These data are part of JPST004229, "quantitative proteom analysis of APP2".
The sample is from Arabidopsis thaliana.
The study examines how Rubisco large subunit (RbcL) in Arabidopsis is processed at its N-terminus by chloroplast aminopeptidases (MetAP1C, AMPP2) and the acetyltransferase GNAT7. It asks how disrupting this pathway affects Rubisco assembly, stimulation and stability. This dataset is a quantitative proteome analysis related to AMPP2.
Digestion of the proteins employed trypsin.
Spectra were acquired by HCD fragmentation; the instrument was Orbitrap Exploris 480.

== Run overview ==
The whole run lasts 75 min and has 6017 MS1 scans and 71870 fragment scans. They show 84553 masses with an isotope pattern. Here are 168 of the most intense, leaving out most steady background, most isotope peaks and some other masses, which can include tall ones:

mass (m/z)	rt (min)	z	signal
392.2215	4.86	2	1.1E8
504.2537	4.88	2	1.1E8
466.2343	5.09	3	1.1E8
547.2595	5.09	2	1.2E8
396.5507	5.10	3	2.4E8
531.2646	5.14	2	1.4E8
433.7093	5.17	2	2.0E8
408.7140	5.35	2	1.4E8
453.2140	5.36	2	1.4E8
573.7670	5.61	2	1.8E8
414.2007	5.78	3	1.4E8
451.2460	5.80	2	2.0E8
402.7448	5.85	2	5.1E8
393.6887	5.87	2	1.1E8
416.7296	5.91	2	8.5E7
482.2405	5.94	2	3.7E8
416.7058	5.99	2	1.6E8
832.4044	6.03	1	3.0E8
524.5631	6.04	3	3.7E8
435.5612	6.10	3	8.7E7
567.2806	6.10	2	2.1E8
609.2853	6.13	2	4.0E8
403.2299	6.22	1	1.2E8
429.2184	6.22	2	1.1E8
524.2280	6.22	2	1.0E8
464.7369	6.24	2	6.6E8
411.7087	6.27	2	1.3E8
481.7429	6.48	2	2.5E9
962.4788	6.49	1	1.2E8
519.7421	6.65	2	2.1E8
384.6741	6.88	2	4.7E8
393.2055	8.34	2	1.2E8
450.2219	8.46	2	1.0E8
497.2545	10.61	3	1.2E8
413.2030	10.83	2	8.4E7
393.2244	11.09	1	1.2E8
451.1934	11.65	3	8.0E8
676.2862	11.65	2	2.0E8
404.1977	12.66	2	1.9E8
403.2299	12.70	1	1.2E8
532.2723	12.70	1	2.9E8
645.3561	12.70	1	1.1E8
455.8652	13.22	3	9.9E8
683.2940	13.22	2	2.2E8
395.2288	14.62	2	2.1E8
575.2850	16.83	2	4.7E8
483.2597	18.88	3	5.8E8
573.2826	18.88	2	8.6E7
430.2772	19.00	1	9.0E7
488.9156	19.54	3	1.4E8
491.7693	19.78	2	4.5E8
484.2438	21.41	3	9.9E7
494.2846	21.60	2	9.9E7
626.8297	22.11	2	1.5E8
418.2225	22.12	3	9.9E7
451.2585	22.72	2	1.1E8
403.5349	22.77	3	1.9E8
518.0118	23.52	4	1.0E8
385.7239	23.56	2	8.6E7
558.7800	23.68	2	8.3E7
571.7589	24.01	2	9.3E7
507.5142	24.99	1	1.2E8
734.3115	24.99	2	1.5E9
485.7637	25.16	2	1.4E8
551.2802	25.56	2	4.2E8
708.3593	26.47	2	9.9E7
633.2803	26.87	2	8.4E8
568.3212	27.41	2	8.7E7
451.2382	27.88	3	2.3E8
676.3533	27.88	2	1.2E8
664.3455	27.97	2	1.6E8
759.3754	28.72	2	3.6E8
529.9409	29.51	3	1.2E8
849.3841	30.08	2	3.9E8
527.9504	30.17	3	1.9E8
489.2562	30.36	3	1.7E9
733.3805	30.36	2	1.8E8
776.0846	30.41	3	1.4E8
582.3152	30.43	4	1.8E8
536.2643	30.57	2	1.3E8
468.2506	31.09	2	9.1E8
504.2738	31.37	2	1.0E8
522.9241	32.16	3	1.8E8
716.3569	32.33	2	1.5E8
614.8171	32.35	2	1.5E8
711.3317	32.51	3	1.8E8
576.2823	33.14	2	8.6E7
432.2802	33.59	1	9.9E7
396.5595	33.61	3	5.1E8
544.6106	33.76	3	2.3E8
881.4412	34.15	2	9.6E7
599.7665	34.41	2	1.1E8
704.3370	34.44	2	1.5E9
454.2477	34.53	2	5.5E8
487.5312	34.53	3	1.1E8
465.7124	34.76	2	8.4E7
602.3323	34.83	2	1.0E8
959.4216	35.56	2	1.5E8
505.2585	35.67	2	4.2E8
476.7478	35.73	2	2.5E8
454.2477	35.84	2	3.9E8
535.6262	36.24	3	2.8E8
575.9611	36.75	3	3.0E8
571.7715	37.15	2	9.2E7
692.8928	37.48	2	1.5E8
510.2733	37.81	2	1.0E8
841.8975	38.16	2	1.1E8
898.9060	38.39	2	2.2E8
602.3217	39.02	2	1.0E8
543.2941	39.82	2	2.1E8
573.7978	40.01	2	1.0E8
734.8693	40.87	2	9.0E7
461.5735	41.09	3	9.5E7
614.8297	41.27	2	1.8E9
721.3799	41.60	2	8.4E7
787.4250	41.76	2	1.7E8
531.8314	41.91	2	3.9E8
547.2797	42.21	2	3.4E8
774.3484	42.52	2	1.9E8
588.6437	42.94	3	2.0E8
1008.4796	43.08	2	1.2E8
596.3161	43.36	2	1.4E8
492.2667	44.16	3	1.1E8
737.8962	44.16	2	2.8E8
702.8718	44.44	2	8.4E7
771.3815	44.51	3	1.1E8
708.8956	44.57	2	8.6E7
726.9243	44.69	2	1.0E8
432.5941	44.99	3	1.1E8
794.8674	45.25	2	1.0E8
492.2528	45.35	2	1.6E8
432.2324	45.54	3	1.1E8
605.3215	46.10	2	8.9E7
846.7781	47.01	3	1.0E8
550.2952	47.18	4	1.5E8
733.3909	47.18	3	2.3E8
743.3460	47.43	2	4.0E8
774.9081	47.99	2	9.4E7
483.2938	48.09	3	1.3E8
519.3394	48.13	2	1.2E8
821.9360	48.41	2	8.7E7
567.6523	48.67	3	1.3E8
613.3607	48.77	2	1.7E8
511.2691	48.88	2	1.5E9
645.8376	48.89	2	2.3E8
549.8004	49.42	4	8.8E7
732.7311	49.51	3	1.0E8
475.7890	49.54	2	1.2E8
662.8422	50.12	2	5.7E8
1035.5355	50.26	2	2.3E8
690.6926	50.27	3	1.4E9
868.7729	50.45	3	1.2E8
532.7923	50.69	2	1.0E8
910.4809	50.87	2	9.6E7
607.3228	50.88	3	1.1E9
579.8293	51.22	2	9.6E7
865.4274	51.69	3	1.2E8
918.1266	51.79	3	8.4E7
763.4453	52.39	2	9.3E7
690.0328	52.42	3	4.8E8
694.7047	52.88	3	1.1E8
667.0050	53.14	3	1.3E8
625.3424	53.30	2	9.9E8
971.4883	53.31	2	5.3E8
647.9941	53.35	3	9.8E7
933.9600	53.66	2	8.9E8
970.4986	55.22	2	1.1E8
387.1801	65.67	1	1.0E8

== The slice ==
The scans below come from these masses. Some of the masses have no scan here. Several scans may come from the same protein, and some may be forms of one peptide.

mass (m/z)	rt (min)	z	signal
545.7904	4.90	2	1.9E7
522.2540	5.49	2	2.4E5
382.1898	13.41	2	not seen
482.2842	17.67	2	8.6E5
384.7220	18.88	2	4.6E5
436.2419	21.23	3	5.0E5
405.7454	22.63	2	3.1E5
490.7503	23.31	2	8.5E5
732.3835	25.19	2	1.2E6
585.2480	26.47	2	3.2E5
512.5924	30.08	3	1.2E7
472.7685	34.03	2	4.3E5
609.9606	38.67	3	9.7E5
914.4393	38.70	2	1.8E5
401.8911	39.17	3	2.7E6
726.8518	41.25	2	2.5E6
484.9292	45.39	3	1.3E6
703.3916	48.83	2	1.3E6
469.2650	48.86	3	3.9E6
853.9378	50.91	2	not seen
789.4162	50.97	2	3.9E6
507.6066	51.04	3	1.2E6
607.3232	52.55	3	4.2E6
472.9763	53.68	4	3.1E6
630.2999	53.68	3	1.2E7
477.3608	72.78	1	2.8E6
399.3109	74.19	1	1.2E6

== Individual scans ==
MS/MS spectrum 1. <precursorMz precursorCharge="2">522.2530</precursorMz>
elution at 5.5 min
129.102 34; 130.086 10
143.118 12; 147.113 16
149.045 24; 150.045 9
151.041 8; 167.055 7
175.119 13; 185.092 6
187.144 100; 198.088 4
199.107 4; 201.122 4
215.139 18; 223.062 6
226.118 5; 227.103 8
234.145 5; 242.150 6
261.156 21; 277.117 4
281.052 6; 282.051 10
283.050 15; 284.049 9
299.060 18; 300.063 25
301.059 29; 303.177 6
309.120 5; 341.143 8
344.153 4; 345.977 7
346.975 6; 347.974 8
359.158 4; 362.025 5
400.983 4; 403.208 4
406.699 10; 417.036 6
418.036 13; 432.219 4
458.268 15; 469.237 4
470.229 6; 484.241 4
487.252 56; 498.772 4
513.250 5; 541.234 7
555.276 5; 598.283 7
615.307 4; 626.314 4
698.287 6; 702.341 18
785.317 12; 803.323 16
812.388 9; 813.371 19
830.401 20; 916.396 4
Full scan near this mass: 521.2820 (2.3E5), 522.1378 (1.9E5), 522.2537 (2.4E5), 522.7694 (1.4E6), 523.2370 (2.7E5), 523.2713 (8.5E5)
Peak annotations:
  147.113 y1
  234.145 y2
  484.241 y4
  555.276 y5
  626.314 y6
  129.102 y1-H2O
  130.086 y1-NH3
  513.250 prec-H2O++
Candidate: QTSTAASYSK (strong, 90%)
Source protein: Vacuolar protein sorting-associated protein 53 A (VPS53, Q0WQF4)
Likely co-fragmented peptide: TLQSQPENK (2+), giving b2 215.139, y2 261.156, y4 487.252, y5 615.307, y6 702.341, y7 830.401

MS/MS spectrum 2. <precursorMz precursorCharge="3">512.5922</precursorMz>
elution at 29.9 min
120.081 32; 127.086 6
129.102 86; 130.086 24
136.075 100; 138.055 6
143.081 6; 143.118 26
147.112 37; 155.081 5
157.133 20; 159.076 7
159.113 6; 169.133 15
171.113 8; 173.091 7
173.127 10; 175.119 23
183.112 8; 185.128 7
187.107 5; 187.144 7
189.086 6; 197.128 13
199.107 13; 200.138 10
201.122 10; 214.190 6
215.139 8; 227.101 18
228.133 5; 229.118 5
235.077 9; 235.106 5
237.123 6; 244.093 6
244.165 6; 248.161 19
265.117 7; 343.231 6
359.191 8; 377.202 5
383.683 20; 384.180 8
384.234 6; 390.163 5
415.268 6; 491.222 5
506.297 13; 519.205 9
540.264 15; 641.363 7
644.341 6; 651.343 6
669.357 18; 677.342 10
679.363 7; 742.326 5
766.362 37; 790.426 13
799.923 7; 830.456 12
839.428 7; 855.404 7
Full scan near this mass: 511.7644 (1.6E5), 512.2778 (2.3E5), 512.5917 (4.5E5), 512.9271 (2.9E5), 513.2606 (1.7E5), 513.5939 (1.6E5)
Peak annotations:
  147.112 y1
  248.161 y2
  377.202 y3
  540.264 y4
  766.362 y6
  383.683 y6++
  343.231 b3
  506.297 b4
  669.357 b5
  129.102 y1-H2O
  130.086 y1-NH3
  359.191 y3-H2O
  651.343 b5-H2O
  214.190 a2
  641.363 a5
  390.163 int. PEY
  519.205 int. PEYE
  136.075 immonium Y
Candidate: KLTYYTPEYETK (very strong, 99%)
Source protein: Ribulose bisphosphate carboxylase large chain (rbcL, O03042)

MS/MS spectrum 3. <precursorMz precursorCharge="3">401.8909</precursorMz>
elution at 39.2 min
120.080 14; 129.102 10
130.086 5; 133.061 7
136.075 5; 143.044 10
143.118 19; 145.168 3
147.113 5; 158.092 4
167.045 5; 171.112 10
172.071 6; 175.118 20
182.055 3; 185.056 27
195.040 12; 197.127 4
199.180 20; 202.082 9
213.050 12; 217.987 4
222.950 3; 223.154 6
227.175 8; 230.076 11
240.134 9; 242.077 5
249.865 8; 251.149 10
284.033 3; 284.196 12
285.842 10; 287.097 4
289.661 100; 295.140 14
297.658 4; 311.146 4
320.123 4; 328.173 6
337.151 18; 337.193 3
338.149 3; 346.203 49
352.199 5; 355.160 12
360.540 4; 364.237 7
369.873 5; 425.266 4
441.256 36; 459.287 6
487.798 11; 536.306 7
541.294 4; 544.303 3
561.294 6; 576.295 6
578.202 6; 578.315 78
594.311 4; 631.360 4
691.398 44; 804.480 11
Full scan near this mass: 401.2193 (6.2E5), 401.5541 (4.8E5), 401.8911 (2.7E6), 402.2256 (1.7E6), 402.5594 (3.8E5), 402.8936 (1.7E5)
Peak annotations:
  175.118 y1
  328.173 y2
  441.256 y3
  578.315 y4
  289.661 y4++
  691.398 y5
  346.203 y5++
  804.480 y6
  459.287 y7++
  487.798 y8++
  230.076 b2
  287.097 b3
  158.092 y1-NH3
  311.146 y2-NH3
  561.294 y4-NH3
  536.306 y9-NH3++
  213.050 b2-NH3
  202.082 a2
  143.118 int. GL-CO
  171.112 int. GL
  172.071 int. NG
  199.180 int. LL-CO
  223.154 int. LH-CO
  227.175 int. LL
  251.149 int. LH
  284.196 int. GLL
Candidate: DNGLLLHIH(ox)R (moderate, 75%)
Source protein: Ribulose bisphosphate carboxylase large chain (rbcL, O03042), if the peptide is right

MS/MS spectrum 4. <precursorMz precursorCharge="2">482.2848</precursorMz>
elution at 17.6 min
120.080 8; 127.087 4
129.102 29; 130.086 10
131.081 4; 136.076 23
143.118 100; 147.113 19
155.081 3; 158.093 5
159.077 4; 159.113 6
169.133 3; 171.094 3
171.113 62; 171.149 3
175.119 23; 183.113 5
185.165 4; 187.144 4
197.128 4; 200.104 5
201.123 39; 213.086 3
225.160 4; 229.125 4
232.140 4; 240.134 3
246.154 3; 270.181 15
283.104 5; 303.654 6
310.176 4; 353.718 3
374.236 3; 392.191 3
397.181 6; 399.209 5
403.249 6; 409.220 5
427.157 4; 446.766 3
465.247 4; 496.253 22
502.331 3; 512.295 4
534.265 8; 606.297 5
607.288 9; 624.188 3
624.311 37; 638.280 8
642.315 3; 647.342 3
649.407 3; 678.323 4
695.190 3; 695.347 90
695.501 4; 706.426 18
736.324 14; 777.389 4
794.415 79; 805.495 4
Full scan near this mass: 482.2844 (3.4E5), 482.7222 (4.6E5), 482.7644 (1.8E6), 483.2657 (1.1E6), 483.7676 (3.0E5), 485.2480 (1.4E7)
Peak annotations:
  147.113 y1
  374.236 y4
  502.331 y5
  649.407 y6
  706.426 y7
  353.718 y7++
  805.495 y8
  403.249 y8++
  446.766 y9++
  159.077 b2
  129.102 y1-H2O
  130.086 y1-NH3
  240.134 b3-H2O
  131.081 a2
  120.080 immonium F
Candidate: ASVGFKAGVK (strong, 90%)
Source protein: Ribulose bisphosphate carboxylase large chain (rbcL, O03042)
Likely co-fragmented peptide: AVVAQSYAR (2+), giving b2 171.113, y1 175.119, y2 246.154, b3 270.181, y3 409.220, y4 496.253, y5 624.311, y6 695.347, y7 794.415

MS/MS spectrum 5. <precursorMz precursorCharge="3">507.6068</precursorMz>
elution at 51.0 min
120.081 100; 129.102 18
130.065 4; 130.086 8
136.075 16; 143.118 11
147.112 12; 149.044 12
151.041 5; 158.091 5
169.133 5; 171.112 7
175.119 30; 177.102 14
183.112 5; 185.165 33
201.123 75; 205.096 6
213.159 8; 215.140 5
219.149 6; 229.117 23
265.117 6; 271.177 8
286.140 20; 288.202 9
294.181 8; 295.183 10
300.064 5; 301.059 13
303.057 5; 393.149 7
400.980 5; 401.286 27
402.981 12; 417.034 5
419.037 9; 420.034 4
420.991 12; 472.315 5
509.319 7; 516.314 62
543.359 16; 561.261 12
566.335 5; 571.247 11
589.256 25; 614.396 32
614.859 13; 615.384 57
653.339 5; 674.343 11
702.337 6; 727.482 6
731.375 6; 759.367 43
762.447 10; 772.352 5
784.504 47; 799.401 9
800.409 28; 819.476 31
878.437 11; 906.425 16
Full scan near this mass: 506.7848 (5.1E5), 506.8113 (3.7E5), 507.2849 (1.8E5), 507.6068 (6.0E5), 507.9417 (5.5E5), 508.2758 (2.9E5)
Peak annotations:
  175.119 y1
  288.202 y2
  401.286 y3
  516.314 y4
  615.384 y5
  762.447 y6
  819.476 y7
  589.256 b5
  702.337 b6
  759.367 b7
  906.425 b8
  158.091 y1-NH3
  271.177 y2-NH3
  571.247 b5-H2O
  561.261 a5
  674.343 a6
  878.437 a8
  143.118 int. LG-CO
  171.112 int. LG
  177.102 int. GF-CO
  201.123 int. DL-CO
  205.096 int. GF
  215.140 int. TL
  229.117 int. DL
  120.081 immonium F
Candidate: DRESTLGFVDLLR (very strong, 99%)
Source protein: Ribulose bisphosphate carboxylase large chain (rbcL, O03042)

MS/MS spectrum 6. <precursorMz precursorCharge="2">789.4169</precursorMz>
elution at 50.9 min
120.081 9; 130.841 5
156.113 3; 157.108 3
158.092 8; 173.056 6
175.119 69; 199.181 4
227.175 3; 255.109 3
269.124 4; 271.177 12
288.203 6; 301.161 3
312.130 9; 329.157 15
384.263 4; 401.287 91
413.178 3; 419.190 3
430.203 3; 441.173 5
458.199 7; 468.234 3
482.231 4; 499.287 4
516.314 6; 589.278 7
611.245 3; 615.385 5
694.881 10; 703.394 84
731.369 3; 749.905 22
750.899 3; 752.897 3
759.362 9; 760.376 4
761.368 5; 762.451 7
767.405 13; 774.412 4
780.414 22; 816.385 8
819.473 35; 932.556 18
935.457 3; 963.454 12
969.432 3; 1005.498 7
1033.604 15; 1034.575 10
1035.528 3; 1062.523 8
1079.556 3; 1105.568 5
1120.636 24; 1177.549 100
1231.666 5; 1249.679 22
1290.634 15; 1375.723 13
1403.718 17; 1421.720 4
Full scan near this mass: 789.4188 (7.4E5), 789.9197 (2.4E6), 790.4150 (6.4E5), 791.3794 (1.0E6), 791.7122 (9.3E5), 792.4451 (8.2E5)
Compared with scan 5, this peptide measures about 57.02 Da heavier. The peaks in common include scan 5's y1, y2, y3, y4, y5, y6 and y7. Moved by the same mass: that scan's b6 to 759.362 (b7 here), b7 to 816.385 (b8 here), b8 to 963.454 (b9 here).
Peak annotations:
  175.119 y1
  288.203 y2
  401.287 y3
  516.314 y4
  615.385 y5
  762.451 y6
  819.473 y7
  932.556 y8
  1033.604 y9
  1120.636 y10
  1249.679 y11
  703.394 y12++
  173.056 b2
  329.157 b3
  458.199 b4
  759.362 b7
  816.385 b8
  963.454 b9
  482.231 b9++
  1062.523 b10
  1177.549 b11
  589.278 b11++
  1290.634 b12
  1403.718 b13
  157.108 y1-H2O
  158.092 y1-NH3
  271.177 y2-NH3
  384.263 y3-NH3
  499.287 y4-NH3
  1231.666 y11-H2O
  694.881 y12-NH3++
  312.130 b3-NH3
  441.173 b4-NH3
  301.161 a3
  430.203 a4
  731.369 a7
  935.457 a9
  1375.723 a13
  780.414 prec-H2O++
  199.181 int. LL-CO
  227.175 int. LL
  419.190 int. GFVD
  120.081 immonium F
Candidate: GDRESTLGFVDLLR (very strong, 99%)
Source protein: Ribulose bisphosphate carboxylase large chain (rbcL, O03042)

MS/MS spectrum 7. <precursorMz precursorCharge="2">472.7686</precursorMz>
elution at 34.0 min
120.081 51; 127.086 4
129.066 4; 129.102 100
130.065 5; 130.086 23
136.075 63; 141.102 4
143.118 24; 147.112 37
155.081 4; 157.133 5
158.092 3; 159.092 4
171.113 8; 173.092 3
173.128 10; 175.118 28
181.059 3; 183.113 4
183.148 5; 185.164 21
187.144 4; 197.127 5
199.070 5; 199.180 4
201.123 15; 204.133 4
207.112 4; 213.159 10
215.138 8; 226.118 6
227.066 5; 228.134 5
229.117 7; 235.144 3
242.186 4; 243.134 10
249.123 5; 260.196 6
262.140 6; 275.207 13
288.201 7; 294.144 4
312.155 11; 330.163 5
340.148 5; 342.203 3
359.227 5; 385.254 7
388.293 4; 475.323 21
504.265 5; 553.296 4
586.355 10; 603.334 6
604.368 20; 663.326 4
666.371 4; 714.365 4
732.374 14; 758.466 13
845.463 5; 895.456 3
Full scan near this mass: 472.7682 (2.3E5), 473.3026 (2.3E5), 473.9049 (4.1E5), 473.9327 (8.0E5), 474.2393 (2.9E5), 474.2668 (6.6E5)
Peak annotations:
  147.112 y1
  262.140 y2
  504.265 y4
  603.334 y5
  732.374 y6
  845.463 y7
  213.159 b2
  342.203 b3
  129.102 y1-H2O
  130.086 y1-NH3
  714.365 y6-H2O
  185.164 a2
Candidate: VLEVLEDK (very strong, 99%)
Source protein: Protein STRICTOSIDINE SYNTHASE-LIKE 10 (SSL10, Q4V3D9)

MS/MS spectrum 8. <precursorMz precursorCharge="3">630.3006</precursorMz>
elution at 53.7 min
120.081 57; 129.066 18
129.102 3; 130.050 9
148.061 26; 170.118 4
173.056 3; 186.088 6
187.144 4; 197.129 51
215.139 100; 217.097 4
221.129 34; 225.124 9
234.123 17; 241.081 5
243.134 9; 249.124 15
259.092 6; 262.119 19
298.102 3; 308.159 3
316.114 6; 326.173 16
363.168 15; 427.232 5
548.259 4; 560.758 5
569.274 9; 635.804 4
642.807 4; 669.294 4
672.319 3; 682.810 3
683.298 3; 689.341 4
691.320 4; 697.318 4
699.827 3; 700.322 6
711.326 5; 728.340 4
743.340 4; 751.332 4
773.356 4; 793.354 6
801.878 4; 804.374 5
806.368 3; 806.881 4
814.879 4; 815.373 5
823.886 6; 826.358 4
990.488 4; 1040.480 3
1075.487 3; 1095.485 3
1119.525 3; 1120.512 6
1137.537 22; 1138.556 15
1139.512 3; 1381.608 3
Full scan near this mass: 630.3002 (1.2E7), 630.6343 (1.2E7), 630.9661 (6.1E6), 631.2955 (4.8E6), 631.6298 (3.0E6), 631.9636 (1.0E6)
Peak annotations:
  148.061 y1
  711.326 y6
  826.358 y7
  1040.480 y9
  1137.537 y10
  569.274 y10++
  642.807 y11++
  699.827 y12++
  773.356 y13++
  823.886 y14++
  243.134 b2
  130.050 y1-H2O
  259.092 y2-NH3
  316.114 y3-NH3
  1119.525 y10-H2O
  1120.512 y10-NH3
  560.758 y10-NH3++
  1381.608 y12-NH3
  691.320 y12-NH3++
  814.879 y14-H2O++
  815.373 y14-NH3++
  225.124 b2-H2O
  326.173 b3-H2O
  215.139 a2
  186.088 int. GQ
  221.129 int. TF-CO
  234.123 int. FN-CO
  249.124 int. TF
  262.119 int. FN
  363.168 int. TFN
  120.081 immonium F
Candidate: EITFNFPTIDKLDGQE and a sodium ion in place of a proton (+21.982 Da), position not fixed by the fragments (strong, 90%)
Source protein: Ribulose bisphosphate carboxylase large chain (rbcL, O03042)

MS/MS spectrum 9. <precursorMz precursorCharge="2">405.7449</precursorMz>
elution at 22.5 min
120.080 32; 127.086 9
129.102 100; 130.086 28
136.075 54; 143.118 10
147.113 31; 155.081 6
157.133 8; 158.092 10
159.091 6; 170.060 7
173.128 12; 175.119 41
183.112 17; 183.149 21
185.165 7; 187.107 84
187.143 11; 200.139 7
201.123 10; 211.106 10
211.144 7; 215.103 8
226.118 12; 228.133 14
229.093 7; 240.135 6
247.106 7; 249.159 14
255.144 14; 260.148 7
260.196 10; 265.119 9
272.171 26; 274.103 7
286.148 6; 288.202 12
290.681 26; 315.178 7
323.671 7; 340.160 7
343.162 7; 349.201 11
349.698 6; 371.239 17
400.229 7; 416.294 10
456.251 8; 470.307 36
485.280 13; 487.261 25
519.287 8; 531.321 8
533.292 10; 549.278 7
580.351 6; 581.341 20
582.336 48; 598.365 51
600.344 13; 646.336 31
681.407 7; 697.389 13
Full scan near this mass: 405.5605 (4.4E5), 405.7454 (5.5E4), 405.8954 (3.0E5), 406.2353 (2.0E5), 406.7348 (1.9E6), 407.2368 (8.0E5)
Peak annotations:
  175.119 y1
  400.229 y3
  487.261 y4
  600.344 y5
  697.389 y6
  349.201 y6++
  211.144 b2
  158.092 y1-NH3
  286.148 y2-NH3
  582.336 y5-H2O
  183.149 a2
Candidate: LPISPQR (strong, 95%)
Source protein: Protein STRICTOSIDINE SYNTHASE-LIKE 10 (SSL10, Q4V3D9)

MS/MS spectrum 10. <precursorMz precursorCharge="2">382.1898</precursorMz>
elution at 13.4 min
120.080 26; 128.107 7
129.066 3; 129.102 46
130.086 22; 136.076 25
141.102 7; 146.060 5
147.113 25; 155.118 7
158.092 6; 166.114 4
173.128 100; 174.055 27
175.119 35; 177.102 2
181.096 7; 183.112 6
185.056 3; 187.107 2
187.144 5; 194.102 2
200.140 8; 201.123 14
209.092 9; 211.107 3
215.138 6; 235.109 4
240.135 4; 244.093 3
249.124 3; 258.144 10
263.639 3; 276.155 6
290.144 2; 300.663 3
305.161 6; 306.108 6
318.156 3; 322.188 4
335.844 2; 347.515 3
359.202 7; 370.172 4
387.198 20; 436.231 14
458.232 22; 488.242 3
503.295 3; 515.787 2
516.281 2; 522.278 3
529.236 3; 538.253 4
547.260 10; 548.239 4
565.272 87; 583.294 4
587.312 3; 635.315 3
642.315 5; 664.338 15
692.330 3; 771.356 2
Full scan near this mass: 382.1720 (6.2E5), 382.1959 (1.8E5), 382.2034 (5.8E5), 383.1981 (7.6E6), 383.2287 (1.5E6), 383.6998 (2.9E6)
Peak annotations:
  175.119 y1
  635.315 y5
  318.156 y5++
  692.330 y6
  129.066 b2
  158.092 y1-NH3
  547.260 y4-NH3
  136.076 immonium Y
Candidate: AGAPYER (very weak, 35%); alternatively AGFEPSR (very weak, 20%); alternatively YAAPADR (very weak, 10%)
The evidence is split between these peptides.

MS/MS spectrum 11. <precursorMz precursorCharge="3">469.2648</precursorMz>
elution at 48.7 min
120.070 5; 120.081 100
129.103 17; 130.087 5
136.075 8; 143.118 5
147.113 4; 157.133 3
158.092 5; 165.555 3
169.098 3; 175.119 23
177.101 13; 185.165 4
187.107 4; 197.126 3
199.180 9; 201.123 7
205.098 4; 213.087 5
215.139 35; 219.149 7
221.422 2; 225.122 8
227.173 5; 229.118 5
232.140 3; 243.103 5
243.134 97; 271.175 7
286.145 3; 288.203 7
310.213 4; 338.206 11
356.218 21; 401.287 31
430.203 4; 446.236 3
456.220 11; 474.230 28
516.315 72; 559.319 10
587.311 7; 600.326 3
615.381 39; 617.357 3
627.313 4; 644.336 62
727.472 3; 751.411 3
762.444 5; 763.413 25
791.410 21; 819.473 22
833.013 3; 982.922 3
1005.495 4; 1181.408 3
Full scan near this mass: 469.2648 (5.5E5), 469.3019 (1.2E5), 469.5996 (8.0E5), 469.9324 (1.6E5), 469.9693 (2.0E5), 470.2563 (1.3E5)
Against scan 5, the neutral mass is about 115.03 Da lighter. Recurring here: that scan's y1, y2, y3, y4, y5, y6 and y7. Moved by the same mass: that scan's b5 to 474.230 (b4 here), b6 to 587.311 (b5 here), b7 to 644.336 (b6 here), b8 to 791.410 (b7 here).
Peak annotations:
  175.119 y1
  288.203 y2
  401.287 y3
  516.315 y4
  615.381 y5
  762.444 y6
  819.473 y7
  474.230 b4
  587.311 b5
  644.336 b6
  791.410 b7
  1005.495 b9
  158.092 y1-NH3
  271.175 y2-NH3
  456.220 b4-H2O
  627.313 b6-NH3
  446.236 a4
  559.319 a5
  763.413 a7
  177.101 int. GF-CO
  199.180 int. LL-CO
  201.123 int. DL-CO
  205.098 int. GF
  215.139 int. TL
  227.173 int. LL
  229.118 int. DL
  120.081 immonium F
Candidate: RESTLGFVDLLR (very strong, 99%)
Source protein: Ribulose bisphosphate carboxylase large chain (rbcL, O03042)

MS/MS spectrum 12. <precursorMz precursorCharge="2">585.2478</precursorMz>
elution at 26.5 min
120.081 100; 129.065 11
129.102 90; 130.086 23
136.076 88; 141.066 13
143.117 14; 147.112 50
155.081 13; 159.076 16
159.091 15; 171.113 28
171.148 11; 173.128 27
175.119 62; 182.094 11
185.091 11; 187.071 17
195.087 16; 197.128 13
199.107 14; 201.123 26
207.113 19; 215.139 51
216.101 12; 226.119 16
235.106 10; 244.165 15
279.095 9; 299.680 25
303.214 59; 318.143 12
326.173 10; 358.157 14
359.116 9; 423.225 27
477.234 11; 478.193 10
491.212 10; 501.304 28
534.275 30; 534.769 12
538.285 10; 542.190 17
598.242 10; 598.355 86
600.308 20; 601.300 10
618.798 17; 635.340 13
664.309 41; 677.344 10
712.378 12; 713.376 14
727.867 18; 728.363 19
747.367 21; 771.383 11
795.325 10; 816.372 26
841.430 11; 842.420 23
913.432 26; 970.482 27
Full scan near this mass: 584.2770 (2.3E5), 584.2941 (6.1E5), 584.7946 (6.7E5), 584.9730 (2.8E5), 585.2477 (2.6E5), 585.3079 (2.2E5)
Peak annotations:
  175.119 y1
  664.309 y6
  187.071 b2
  359.116 b4
  600.308 y6-CH4SO
  159.076 a2
  216.101 a3
  120.081 immonium F
Candidate: ADGDFGGIM(ox)DR (strong, 90%)
Source protein: hypothetical protein (AT9943_LOCUS12050, A0A7G2EPN7)

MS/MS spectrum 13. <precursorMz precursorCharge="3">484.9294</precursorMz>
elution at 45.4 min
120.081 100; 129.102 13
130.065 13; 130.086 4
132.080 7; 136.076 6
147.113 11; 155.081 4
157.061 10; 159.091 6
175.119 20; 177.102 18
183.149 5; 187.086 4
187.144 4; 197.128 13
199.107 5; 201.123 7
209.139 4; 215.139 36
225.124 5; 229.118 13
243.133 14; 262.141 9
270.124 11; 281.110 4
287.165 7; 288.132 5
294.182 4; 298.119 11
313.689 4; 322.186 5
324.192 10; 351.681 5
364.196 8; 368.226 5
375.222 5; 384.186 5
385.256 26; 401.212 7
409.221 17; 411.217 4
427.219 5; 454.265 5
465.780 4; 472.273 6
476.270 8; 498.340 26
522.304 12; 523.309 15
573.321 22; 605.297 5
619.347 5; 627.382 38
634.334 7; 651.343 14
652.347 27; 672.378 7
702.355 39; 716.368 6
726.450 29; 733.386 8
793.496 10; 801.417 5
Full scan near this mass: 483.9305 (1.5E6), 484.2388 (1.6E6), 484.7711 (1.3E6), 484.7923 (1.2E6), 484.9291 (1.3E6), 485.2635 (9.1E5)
Peak annotations:
  147.113 y1
  262.141 y2
  375.222 y3
  476.270 y4
  573.321 y5
  287.165 y5++
  472.273 b4
  619.347 b5
  733.386 b6
  129.102 y1-H2O
  130.086 y1-NH3
  454.265 b4-H2O
  716.368 b6-NH3
  427.219 int. PTID
  120.081 immonium F
Candidate: KEITFNFPTIDK (very strong, 99%)
Source protein: Ribulose bisphosphate carboxylase large chain (rbcL, O03042)

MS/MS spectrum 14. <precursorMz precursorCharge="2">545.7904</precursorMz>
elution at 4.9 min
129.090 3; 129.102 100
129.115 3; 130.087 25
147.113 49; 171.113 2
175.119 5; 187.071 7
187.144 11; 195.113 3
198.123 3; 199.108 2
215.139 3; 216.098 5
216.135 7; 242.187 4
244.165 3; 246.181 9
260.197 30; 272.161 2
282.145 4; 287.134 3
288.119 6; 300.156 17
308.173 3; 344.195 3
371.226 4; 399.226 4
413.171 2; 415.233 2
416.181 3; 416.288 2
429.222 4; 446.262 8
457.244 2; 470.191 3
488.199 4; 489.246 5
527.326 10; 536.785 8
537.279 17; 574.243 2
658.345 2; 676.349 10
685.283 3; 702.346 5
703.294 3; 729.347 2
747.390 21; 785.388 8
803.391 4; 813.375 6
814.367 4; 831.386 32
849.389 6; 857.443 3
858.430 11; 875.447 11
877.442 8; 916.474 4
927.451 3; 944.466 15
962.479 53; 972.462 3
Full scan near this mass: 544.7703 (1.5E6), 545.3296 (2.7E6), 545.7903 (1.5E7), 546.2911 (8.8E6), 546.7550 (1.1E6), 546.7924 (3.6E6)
Peak annotations:
  147.113 y1
  260.197 y2
  446.262 y4
  676.349 y6
  747.390 y7
  875.447 y8
  962.479 y9
  216.135 b2
  344.195 b3
  415.233 b4
  702.346 b7
  831.386 b8
  944.466 b9
  129.102 y1-H2O
  130.087 y1-NH3
  242.187 y2-H2O
  371.226 y3-H2O
  658.345 y6-H2O
  857.443 y8-H2O
  429.222 y8-H2O++
  198.123 b2-H2O
  199.108 b2-NH3
  813.375 b8-H2O
  927.451 b9-NH3
  803.391 a8
  916.474 a9
  536.785 prec-H2O++
  537.279 prec-NH3++
  187.071 int. GE
  216.098 int. SQ
  282.145 int. GEI-H2O
  287.134 int. SQA
  288.119 int. ETG
  300.156 int. GEI
  416.181 int. SQAE
Candidate: KSQAETGEIK (very strong, 99%)
Source protein: Ribulose bisphosphate carboxylase large chain (rbcL, O03042)

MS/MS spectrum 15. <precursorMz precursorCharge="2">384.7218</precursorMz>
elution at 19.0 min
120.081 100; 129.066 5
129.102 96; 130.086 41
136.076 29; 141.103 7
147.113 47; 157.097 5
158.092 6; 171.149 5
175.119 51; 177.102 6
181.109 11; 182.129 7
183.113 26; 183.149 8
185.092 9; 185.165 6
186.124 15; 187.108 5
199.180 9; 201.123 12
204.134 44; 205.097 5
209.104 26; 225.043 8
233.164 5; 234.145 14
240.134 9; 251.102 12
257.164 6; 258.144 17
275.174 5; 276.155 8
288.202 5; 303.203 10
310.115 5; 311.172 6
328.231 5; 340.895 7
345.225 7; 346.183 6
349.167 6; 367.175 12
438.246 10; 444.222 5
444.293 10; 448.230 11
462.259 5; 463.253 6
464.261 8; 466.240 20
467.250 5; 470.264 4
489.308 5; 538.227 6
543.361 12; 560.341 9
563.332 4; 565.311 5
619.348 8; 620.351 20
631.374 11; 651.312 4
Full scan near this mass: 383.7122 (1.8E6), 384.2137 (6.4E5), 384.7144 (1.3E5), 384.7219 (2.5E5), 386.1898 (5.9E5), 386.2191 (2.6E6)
Peak annotations:
  147.113 y1
  204.134 y2
  303.203 y3
  560.341 y6
  631.374 y7
  209.104 b2
  367.175 b4
  466.240 b5
  565.311 b6
  129.102 y1-H2O
  130.086 y1-NH3
  186.124 y2-H2O
  187.108 y2-NH3
  448.230 b5-H2O
  181.109 a2
  438.246 a5
  240.134 int. GTV-H2O
  258.144 int. GTV
Candidate: HAGTVVGK (very strong, 99%)
Source protein: Ribulose bisphosphate carboxylase large chain (rbcL, O03042)

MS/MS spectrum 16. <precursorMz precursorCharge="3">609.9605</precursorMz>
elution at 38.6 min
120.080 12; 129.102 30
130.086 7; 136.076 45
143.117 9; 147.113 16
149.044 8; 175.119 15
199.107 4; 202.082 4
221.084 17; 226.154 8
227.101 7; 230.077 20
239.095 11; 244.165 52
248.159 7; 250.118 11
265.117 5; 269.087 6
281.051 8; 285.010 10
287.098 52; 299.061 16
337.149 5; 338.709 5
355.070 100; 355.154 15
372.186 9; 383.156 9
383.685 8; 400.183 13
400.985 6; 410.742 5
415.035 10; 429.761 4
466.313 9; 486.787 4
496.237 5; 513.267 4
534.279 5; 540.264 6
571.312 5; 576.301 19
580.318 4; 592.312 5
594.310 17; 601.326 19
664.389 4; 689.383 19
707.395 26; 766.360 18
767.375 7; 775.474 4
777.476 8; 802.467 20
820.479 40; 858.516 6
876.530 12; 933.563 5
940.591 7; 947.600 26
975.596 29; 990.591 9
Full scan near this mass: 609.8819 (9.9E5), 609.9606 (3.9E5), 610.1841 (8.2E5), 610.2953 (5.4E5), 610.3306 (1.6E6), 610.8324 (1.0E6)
Compared with scan 2, this peptide measures about 292.10 Da heavier. The peaks in common include scan 2's y1, y2, y4, y6 and y6++.
Peak annotations:
  147.113 y1
  248.159 y2
  540.264 y4
  766.360 y6
  383.685 y6++
  129.102 y1-H2O
  130.086 y1-NH3
  265.117 a2
  136.076 immonium Y
Candidate: EYKLTYYTPEYETK (strong, 90%)
Source protein: Ribulose bisphosphate carboxylase large chain (rbcL, O03042)

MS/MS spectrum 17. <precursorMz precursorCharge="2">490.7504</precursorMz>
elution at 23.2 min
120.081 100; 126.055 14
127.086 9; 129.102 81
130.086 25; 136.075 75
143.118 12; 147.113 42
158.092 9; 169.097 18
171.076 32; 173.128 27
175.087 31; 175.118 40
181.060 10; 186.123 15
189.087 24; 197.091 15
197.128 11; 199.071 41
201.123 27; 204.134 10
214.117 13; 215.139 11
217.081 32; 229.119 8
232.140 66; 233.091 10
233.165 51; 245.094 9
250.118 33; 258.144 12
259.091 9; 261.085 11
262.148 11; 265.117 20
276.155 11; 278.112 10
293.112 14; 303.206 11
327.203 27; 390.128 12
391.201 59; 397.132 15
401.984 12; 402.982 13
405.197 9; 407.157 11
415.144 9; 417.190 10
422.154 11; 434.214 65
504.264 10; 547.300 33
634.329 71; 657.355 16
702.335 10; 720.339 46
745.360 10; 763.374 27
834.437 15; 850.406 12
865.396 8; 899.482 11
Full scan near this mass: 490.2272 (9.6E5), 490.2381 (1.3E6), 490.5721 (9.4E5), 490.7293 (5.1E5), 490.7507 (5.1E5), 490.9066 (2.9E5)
Peak annotations:
  147.113 y1
  276.155 y2
  405.197 y3
  504.264 y4
  720.339 y6
  129.102 y1-H2O
  130.086 y1-NH3
  258.144 y2-H2O
  702.335 y6-H2O
  233.165 a2
  120.081 immonium F
Candidate: FISEVEEK (very strong, 99%)
Source protein: Protein STRICTOSIDINE SYNTHASE-LIKE 10 (SSL10, Q4V3D9)

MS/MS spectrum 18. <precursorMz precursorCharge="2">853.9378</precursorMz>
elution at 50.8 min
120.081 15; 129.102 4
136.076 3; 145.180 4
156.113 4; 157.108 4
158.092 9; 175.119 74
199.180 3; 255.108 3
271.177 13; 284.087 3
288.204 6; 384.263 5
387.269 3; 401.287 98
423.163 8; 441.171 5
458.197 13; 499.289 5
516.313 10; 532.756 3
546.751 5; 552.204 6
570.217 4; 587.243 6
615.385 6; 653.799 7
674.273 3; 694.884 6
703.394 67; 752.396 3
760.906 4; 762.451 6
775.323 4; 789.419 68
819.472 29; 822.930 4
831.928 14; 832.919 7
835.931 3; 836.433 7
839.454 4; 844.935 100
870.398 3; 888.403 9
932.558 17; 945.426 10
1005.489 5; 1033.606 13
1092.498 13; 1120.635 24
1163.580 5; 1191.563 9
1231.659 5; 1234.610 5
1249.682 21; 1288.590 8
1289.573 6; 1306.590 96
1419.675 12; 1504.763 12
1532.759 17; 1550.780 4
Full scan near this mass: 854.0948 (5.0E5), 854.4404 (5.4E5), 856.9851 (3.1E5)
Relative to scan 6, this peptide measures about 129.04 Da heavier. The peaks in common include scan 6's y5, y6, y7, y8, y9, y10, y11 and y12++. Moved by the same mass: that scan's b3 to 458.197 (b4 here), b4 to 587.243 (b5 here), b7 to 888.403 (b8 here), b8 to 945.426 (b9 here), b9 to 1092.498 (b10 here).
Peak annotations:
  175.119 y1
  288.204 y2
  401.287 y3
  516.313 y4
  615.385 y5
  762.451 y6
  819.472 y7
  932.558 y8
  1033.606 y9
  1120.635 y10
  1249.682 y11
  703.394 y12++
  760.906 y13++
  789.419 y14++
  458.197 b4
  587.243 b5
  674.273 b6
  775.323 b7
  888.403 b8
  945.426 b9
  1092.498 b10
  546.751 b10++
  1191.563 b11
  1306.590 b12
  653.799 b12++
  1419.675 b13
  1532.759 b14
  157.108 y1-H2O
  158.092 y1-NH3
  271.177 y2-NH3
  384.263 y3-NH3
  499.289 y4-NH3
  1231.659 y11-H2O
  694.884 y12-NH3++
  752.396 y13-NH3++
  284.087 b3-H2O
  441.171 b4-NH3
  570.217 b5-NH3
  870.398 b8-H2O
  1288.590 b12-H2O
  1289.573 b12-NH3
  1504.763 a14
  844.935 prec-H2O++
  120.081 immonium F
Candidate: EGDRESTLGFVDLLR (very strong, 99%)
Source protein: Ribulose bisphosphate carboxylase large chain (rbcL, O03042)

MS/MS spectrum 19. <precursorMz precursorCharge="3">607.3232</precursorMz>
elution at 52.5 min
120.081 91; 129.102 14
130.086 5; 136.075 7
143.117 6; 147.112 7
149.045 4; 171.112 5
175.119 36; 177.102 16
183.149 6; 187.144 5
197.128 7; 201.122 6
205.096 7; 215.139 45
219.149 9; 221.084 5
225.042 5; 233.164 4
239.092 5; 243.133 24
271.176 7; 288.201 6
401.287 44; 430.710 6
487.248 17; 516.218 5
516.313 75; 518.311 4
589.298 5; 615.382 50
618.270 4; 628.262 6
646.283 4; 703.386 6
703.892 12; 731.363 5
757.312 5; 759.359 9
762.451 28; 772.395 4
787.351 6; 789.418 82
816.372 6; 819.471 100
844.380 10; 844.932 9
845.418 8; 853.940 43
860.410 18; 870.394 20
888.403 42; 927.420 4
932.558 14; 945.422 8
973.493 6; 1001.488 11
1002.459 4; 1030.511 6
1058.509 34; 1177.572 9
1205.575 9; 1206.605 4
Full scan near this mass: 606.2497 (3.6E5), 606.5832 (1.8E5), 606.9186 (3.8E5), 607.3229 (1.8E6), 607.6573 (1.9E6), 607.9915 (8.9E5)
Against scan 18, this peptide measures about 113.09 Da heavier. The peaks in common include that scan's y3, y4, y5, y6, y7, y8, y12++ and y14++. Shifted by that mass: that scan's b6 to 787.351 (b7 here), b7 to 888.403 (b8 here), b8 to 1001.488 (b9 here), b9 to 1058.509 (b10 here), b10 to 1205.575 (b11 here).
Peak annotations:
  175.119 y1
  288.201 y2
  401.287 y3
  516.313 y4
  615.382 y5
  762.451 y6
  819.471 y7
  932.558 y8
  703.386 y12++
  789.418 y14++
  853.940 y15++
  243.133 b2
  787.351 b7
  888.403 b8
  1001.488 b9
  1058.509 b10
  1205.575 b11
  271.176 y2-NH3
  844.932 y15-H2O++
  845.418 y15-NH3++
  870.394 b8-H2O
  215.139 a2
  759.359 a7
  860.410 a8
  973.493 a9
  1030.511 a10
  143.117 int. LG-CO
  171.112 int. LG
  177.102 int. GF-CO
  205.096 int. GF
  120.081 immonium F
Candidate: LEGDRESTLGFVDLLR (very strong, 99%)
Source protein: Ribulose bisphosphate carboxylase large chain (rbcL, O03042)

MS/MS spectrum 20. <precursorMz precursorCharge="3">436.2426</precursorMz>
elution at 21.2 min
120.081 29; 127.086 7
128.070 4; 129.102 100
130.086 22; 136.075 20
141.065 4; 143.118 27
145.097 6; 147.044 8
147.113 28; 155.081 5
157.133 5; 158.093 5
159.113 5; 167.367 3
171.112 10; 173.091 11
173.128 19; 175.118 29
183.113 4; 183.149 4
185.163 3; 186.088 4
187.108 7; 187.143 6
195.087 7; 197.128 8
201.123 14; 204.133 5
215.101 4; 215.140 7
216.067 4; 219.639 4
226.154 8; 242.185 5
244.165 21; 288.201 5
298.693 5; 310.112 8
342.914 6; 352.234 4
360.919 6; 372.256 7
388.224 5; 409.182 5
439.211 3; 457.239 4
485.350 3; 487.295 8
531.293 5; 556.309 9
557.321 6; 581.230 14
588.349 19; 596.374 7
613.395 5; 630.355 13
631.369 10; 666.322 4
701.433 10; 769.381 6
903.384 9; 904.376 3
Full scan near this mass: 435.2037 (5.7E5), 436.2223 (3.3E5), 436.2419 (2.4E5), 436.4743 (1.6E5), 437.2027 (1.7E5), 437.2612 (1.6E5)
Peak annotations:
  147.113 y1
  244.165 y2
  372.256 y3
  485.350 y4
  613.395 y5
  195.087 b2
  310.112 b3
  409.182 b4
  581.230 b6
  129.102 y1-H2O
  130.086 y1-NH3
  226.154 y2-H2O
  596.374 y5-NH3
  298.693 y5-NH3++
Candidate: GHDVDGIQIKPK (very strong, 99%)
Source protein: Pectate lyase (T26I12.20, Q9M3D5)

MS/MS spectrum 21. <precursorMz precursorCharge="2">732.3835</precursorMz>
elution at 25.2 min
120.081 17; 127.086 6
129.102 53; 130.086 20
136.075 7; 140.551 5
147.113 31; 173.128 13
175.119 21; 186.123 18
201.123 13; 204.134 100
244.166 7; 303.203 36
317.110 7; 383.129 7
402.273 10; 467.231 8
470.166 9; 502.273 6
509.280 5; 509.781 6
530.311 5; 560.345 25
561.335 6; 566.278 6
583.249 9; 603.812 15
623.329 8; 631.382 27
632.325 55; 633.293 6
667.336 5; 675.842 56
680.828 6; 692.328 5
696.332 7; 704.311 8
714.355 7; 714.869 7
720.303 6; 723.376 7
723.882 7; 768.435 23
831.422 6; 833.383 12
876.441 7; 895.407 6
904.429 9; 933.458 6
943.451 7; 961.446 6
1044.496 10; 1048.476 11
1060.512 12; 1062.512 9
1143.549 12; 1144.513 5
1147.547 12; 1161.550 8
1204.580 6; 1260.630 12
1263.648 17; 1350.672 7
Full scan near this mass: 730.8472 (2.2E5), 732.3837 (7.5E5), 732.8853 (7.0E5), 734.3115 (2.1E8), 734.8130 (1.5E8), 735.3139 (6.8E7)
Against scan 15, the neutral mass is about 695.32 Da heavier. The peaks in common include that scan's y1, y2, y3, y6 and y7. Shifted by that mass: scan 15's b2 to 904.429 (b9 here), b4 to 1062.512 (b11 here), b5 to 1161.550 (b12 here), b6 to 1260.630 (b13 here).
Peak annotations:
  147.113 y1
  204.134 y2
  303.203 y3
  402.273 y4
  560.345 y6
  631.382 y7
  768.435 y8
  603.812 y12++
  1263.648 y13
  632.325 y13++
  1350.672 y14
  675.842 y14++
  201.123 b2
  583.249 b6
  696.332 b7
  833.383 b8
  904.429 b9
  961.446 b10
  1062.512 b11
  1161.550 b12
  1260.630 b13
  129.102 y1-H2O
  130.086 y1-NH3
  186.123 y2-H2O
  509.280 y10-NH3++
  623.329 y13-H2O++
  667.336 y14-NH3++
  943.451 b10-H2O
  1044.496 b11-H2O
  1143.549 b12-H2O
  173.128 a2
  933.458 a10
  723.376 prec-H2O++
  723.882 prec-NH3++
  317.110 int. SGGD
  383.129 int. GGDH(ox)
  509.781 y10-NH3++ isotope
Candidate: LSGGDH(ox)IHAGTVVGK (moderate, 70%)
Source protein: Ribulose bisphosphate carboxylase large chain (rbcL, O03042), if the peptide is right

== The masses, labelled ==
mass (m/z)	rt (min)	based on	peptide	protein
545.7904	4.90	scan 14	KSQAETGEIK	rbcL
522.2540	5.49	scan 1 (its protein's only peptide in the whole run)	QTSTAASYSK	VPS53 (rests on one peptide)
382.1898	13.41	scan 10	AGAPYER (only a guess)	-
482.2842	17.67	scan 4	ASVGFKAGVK	rbcL
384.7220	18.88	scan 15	HAGTVVGK	rbcL
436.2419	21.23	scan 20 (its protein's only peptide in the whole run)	GHDVDGIQIKPK	T26I12.20 (rests on one peptide)
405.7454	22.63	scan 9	LPISPQR	SSL10
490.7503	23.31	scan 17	FISEVEEK	SSL10
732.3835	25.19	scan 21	LSGGDH(ox)IHAGTVVGK (uncertain)	rbcL, if the peptide is right
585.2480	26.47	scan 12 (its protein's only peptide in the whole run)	ADGDFGGIM(ox)DR	hypothetical protein (A0A7G2EPN7) (rests on one peptide)
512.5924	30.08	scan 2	KLTYYTPEYETK	rbcL
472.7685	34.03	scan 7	VLEVLEDK	SSL10
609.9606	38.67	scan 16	EYKLTYYTPEYETK	rbcL
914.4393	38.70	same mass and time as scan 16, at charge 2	EYKLTYYTPEYETK	rbcL
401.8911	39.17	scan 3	DNGLLLHIH(ox)R (uncertain)	rbcL, if the peptide is right
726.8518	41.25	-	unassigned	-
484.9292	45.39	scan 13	KEITFNFPTIDK	rbcL
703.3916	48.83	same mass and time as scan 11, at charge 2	RESTLGFVDLLR	rbcL
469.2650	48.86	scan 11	RESTLGFVDLLR	rbcL
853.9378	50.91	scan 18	EGDRESTLGFVDLLR	rbcL
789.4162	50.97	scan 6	GDRESTLGFVDLLR	rbcL
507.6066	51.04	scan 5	DRESTLGFVDLLR	rbcL
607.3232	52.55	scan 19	LEGDRESTLGFVDLLR	rbcL
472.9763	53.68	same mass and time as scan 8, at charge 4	EITFNFPTIDKLDGQE and a sodium ion in place of a proton (+21.982 Da), position not fixed by the fragments	rbcL
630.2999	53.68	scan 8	EITFNFPTIDKLDGQE, carrying a sodium ion in place of a proton (+21.982 Da) at an undetermined site	rbcL
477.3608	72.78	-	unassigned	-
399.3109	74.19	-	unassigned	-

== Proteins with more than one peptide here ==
- Scans 2, 4, 5, 6, 8, 11, 13, 14, 15, 16, 18 and 19: 12 peptides of Ribulose bisphosphate carboxylase large chain (rbcL, O03042). These scans cover residues 9-32, 227-236, 327-350 and 463-479 of its 479 residues. Scans 3 and 21 may belong here too.
- Scans 7, 9 and 17: 3 peptides of Protein STRICTOSIDINE SYNTHASE-LIKE 10 (SSL10, Q4V3D9). These scans cover residues 305-311, 334-341 and 348-355 of its 374 residues.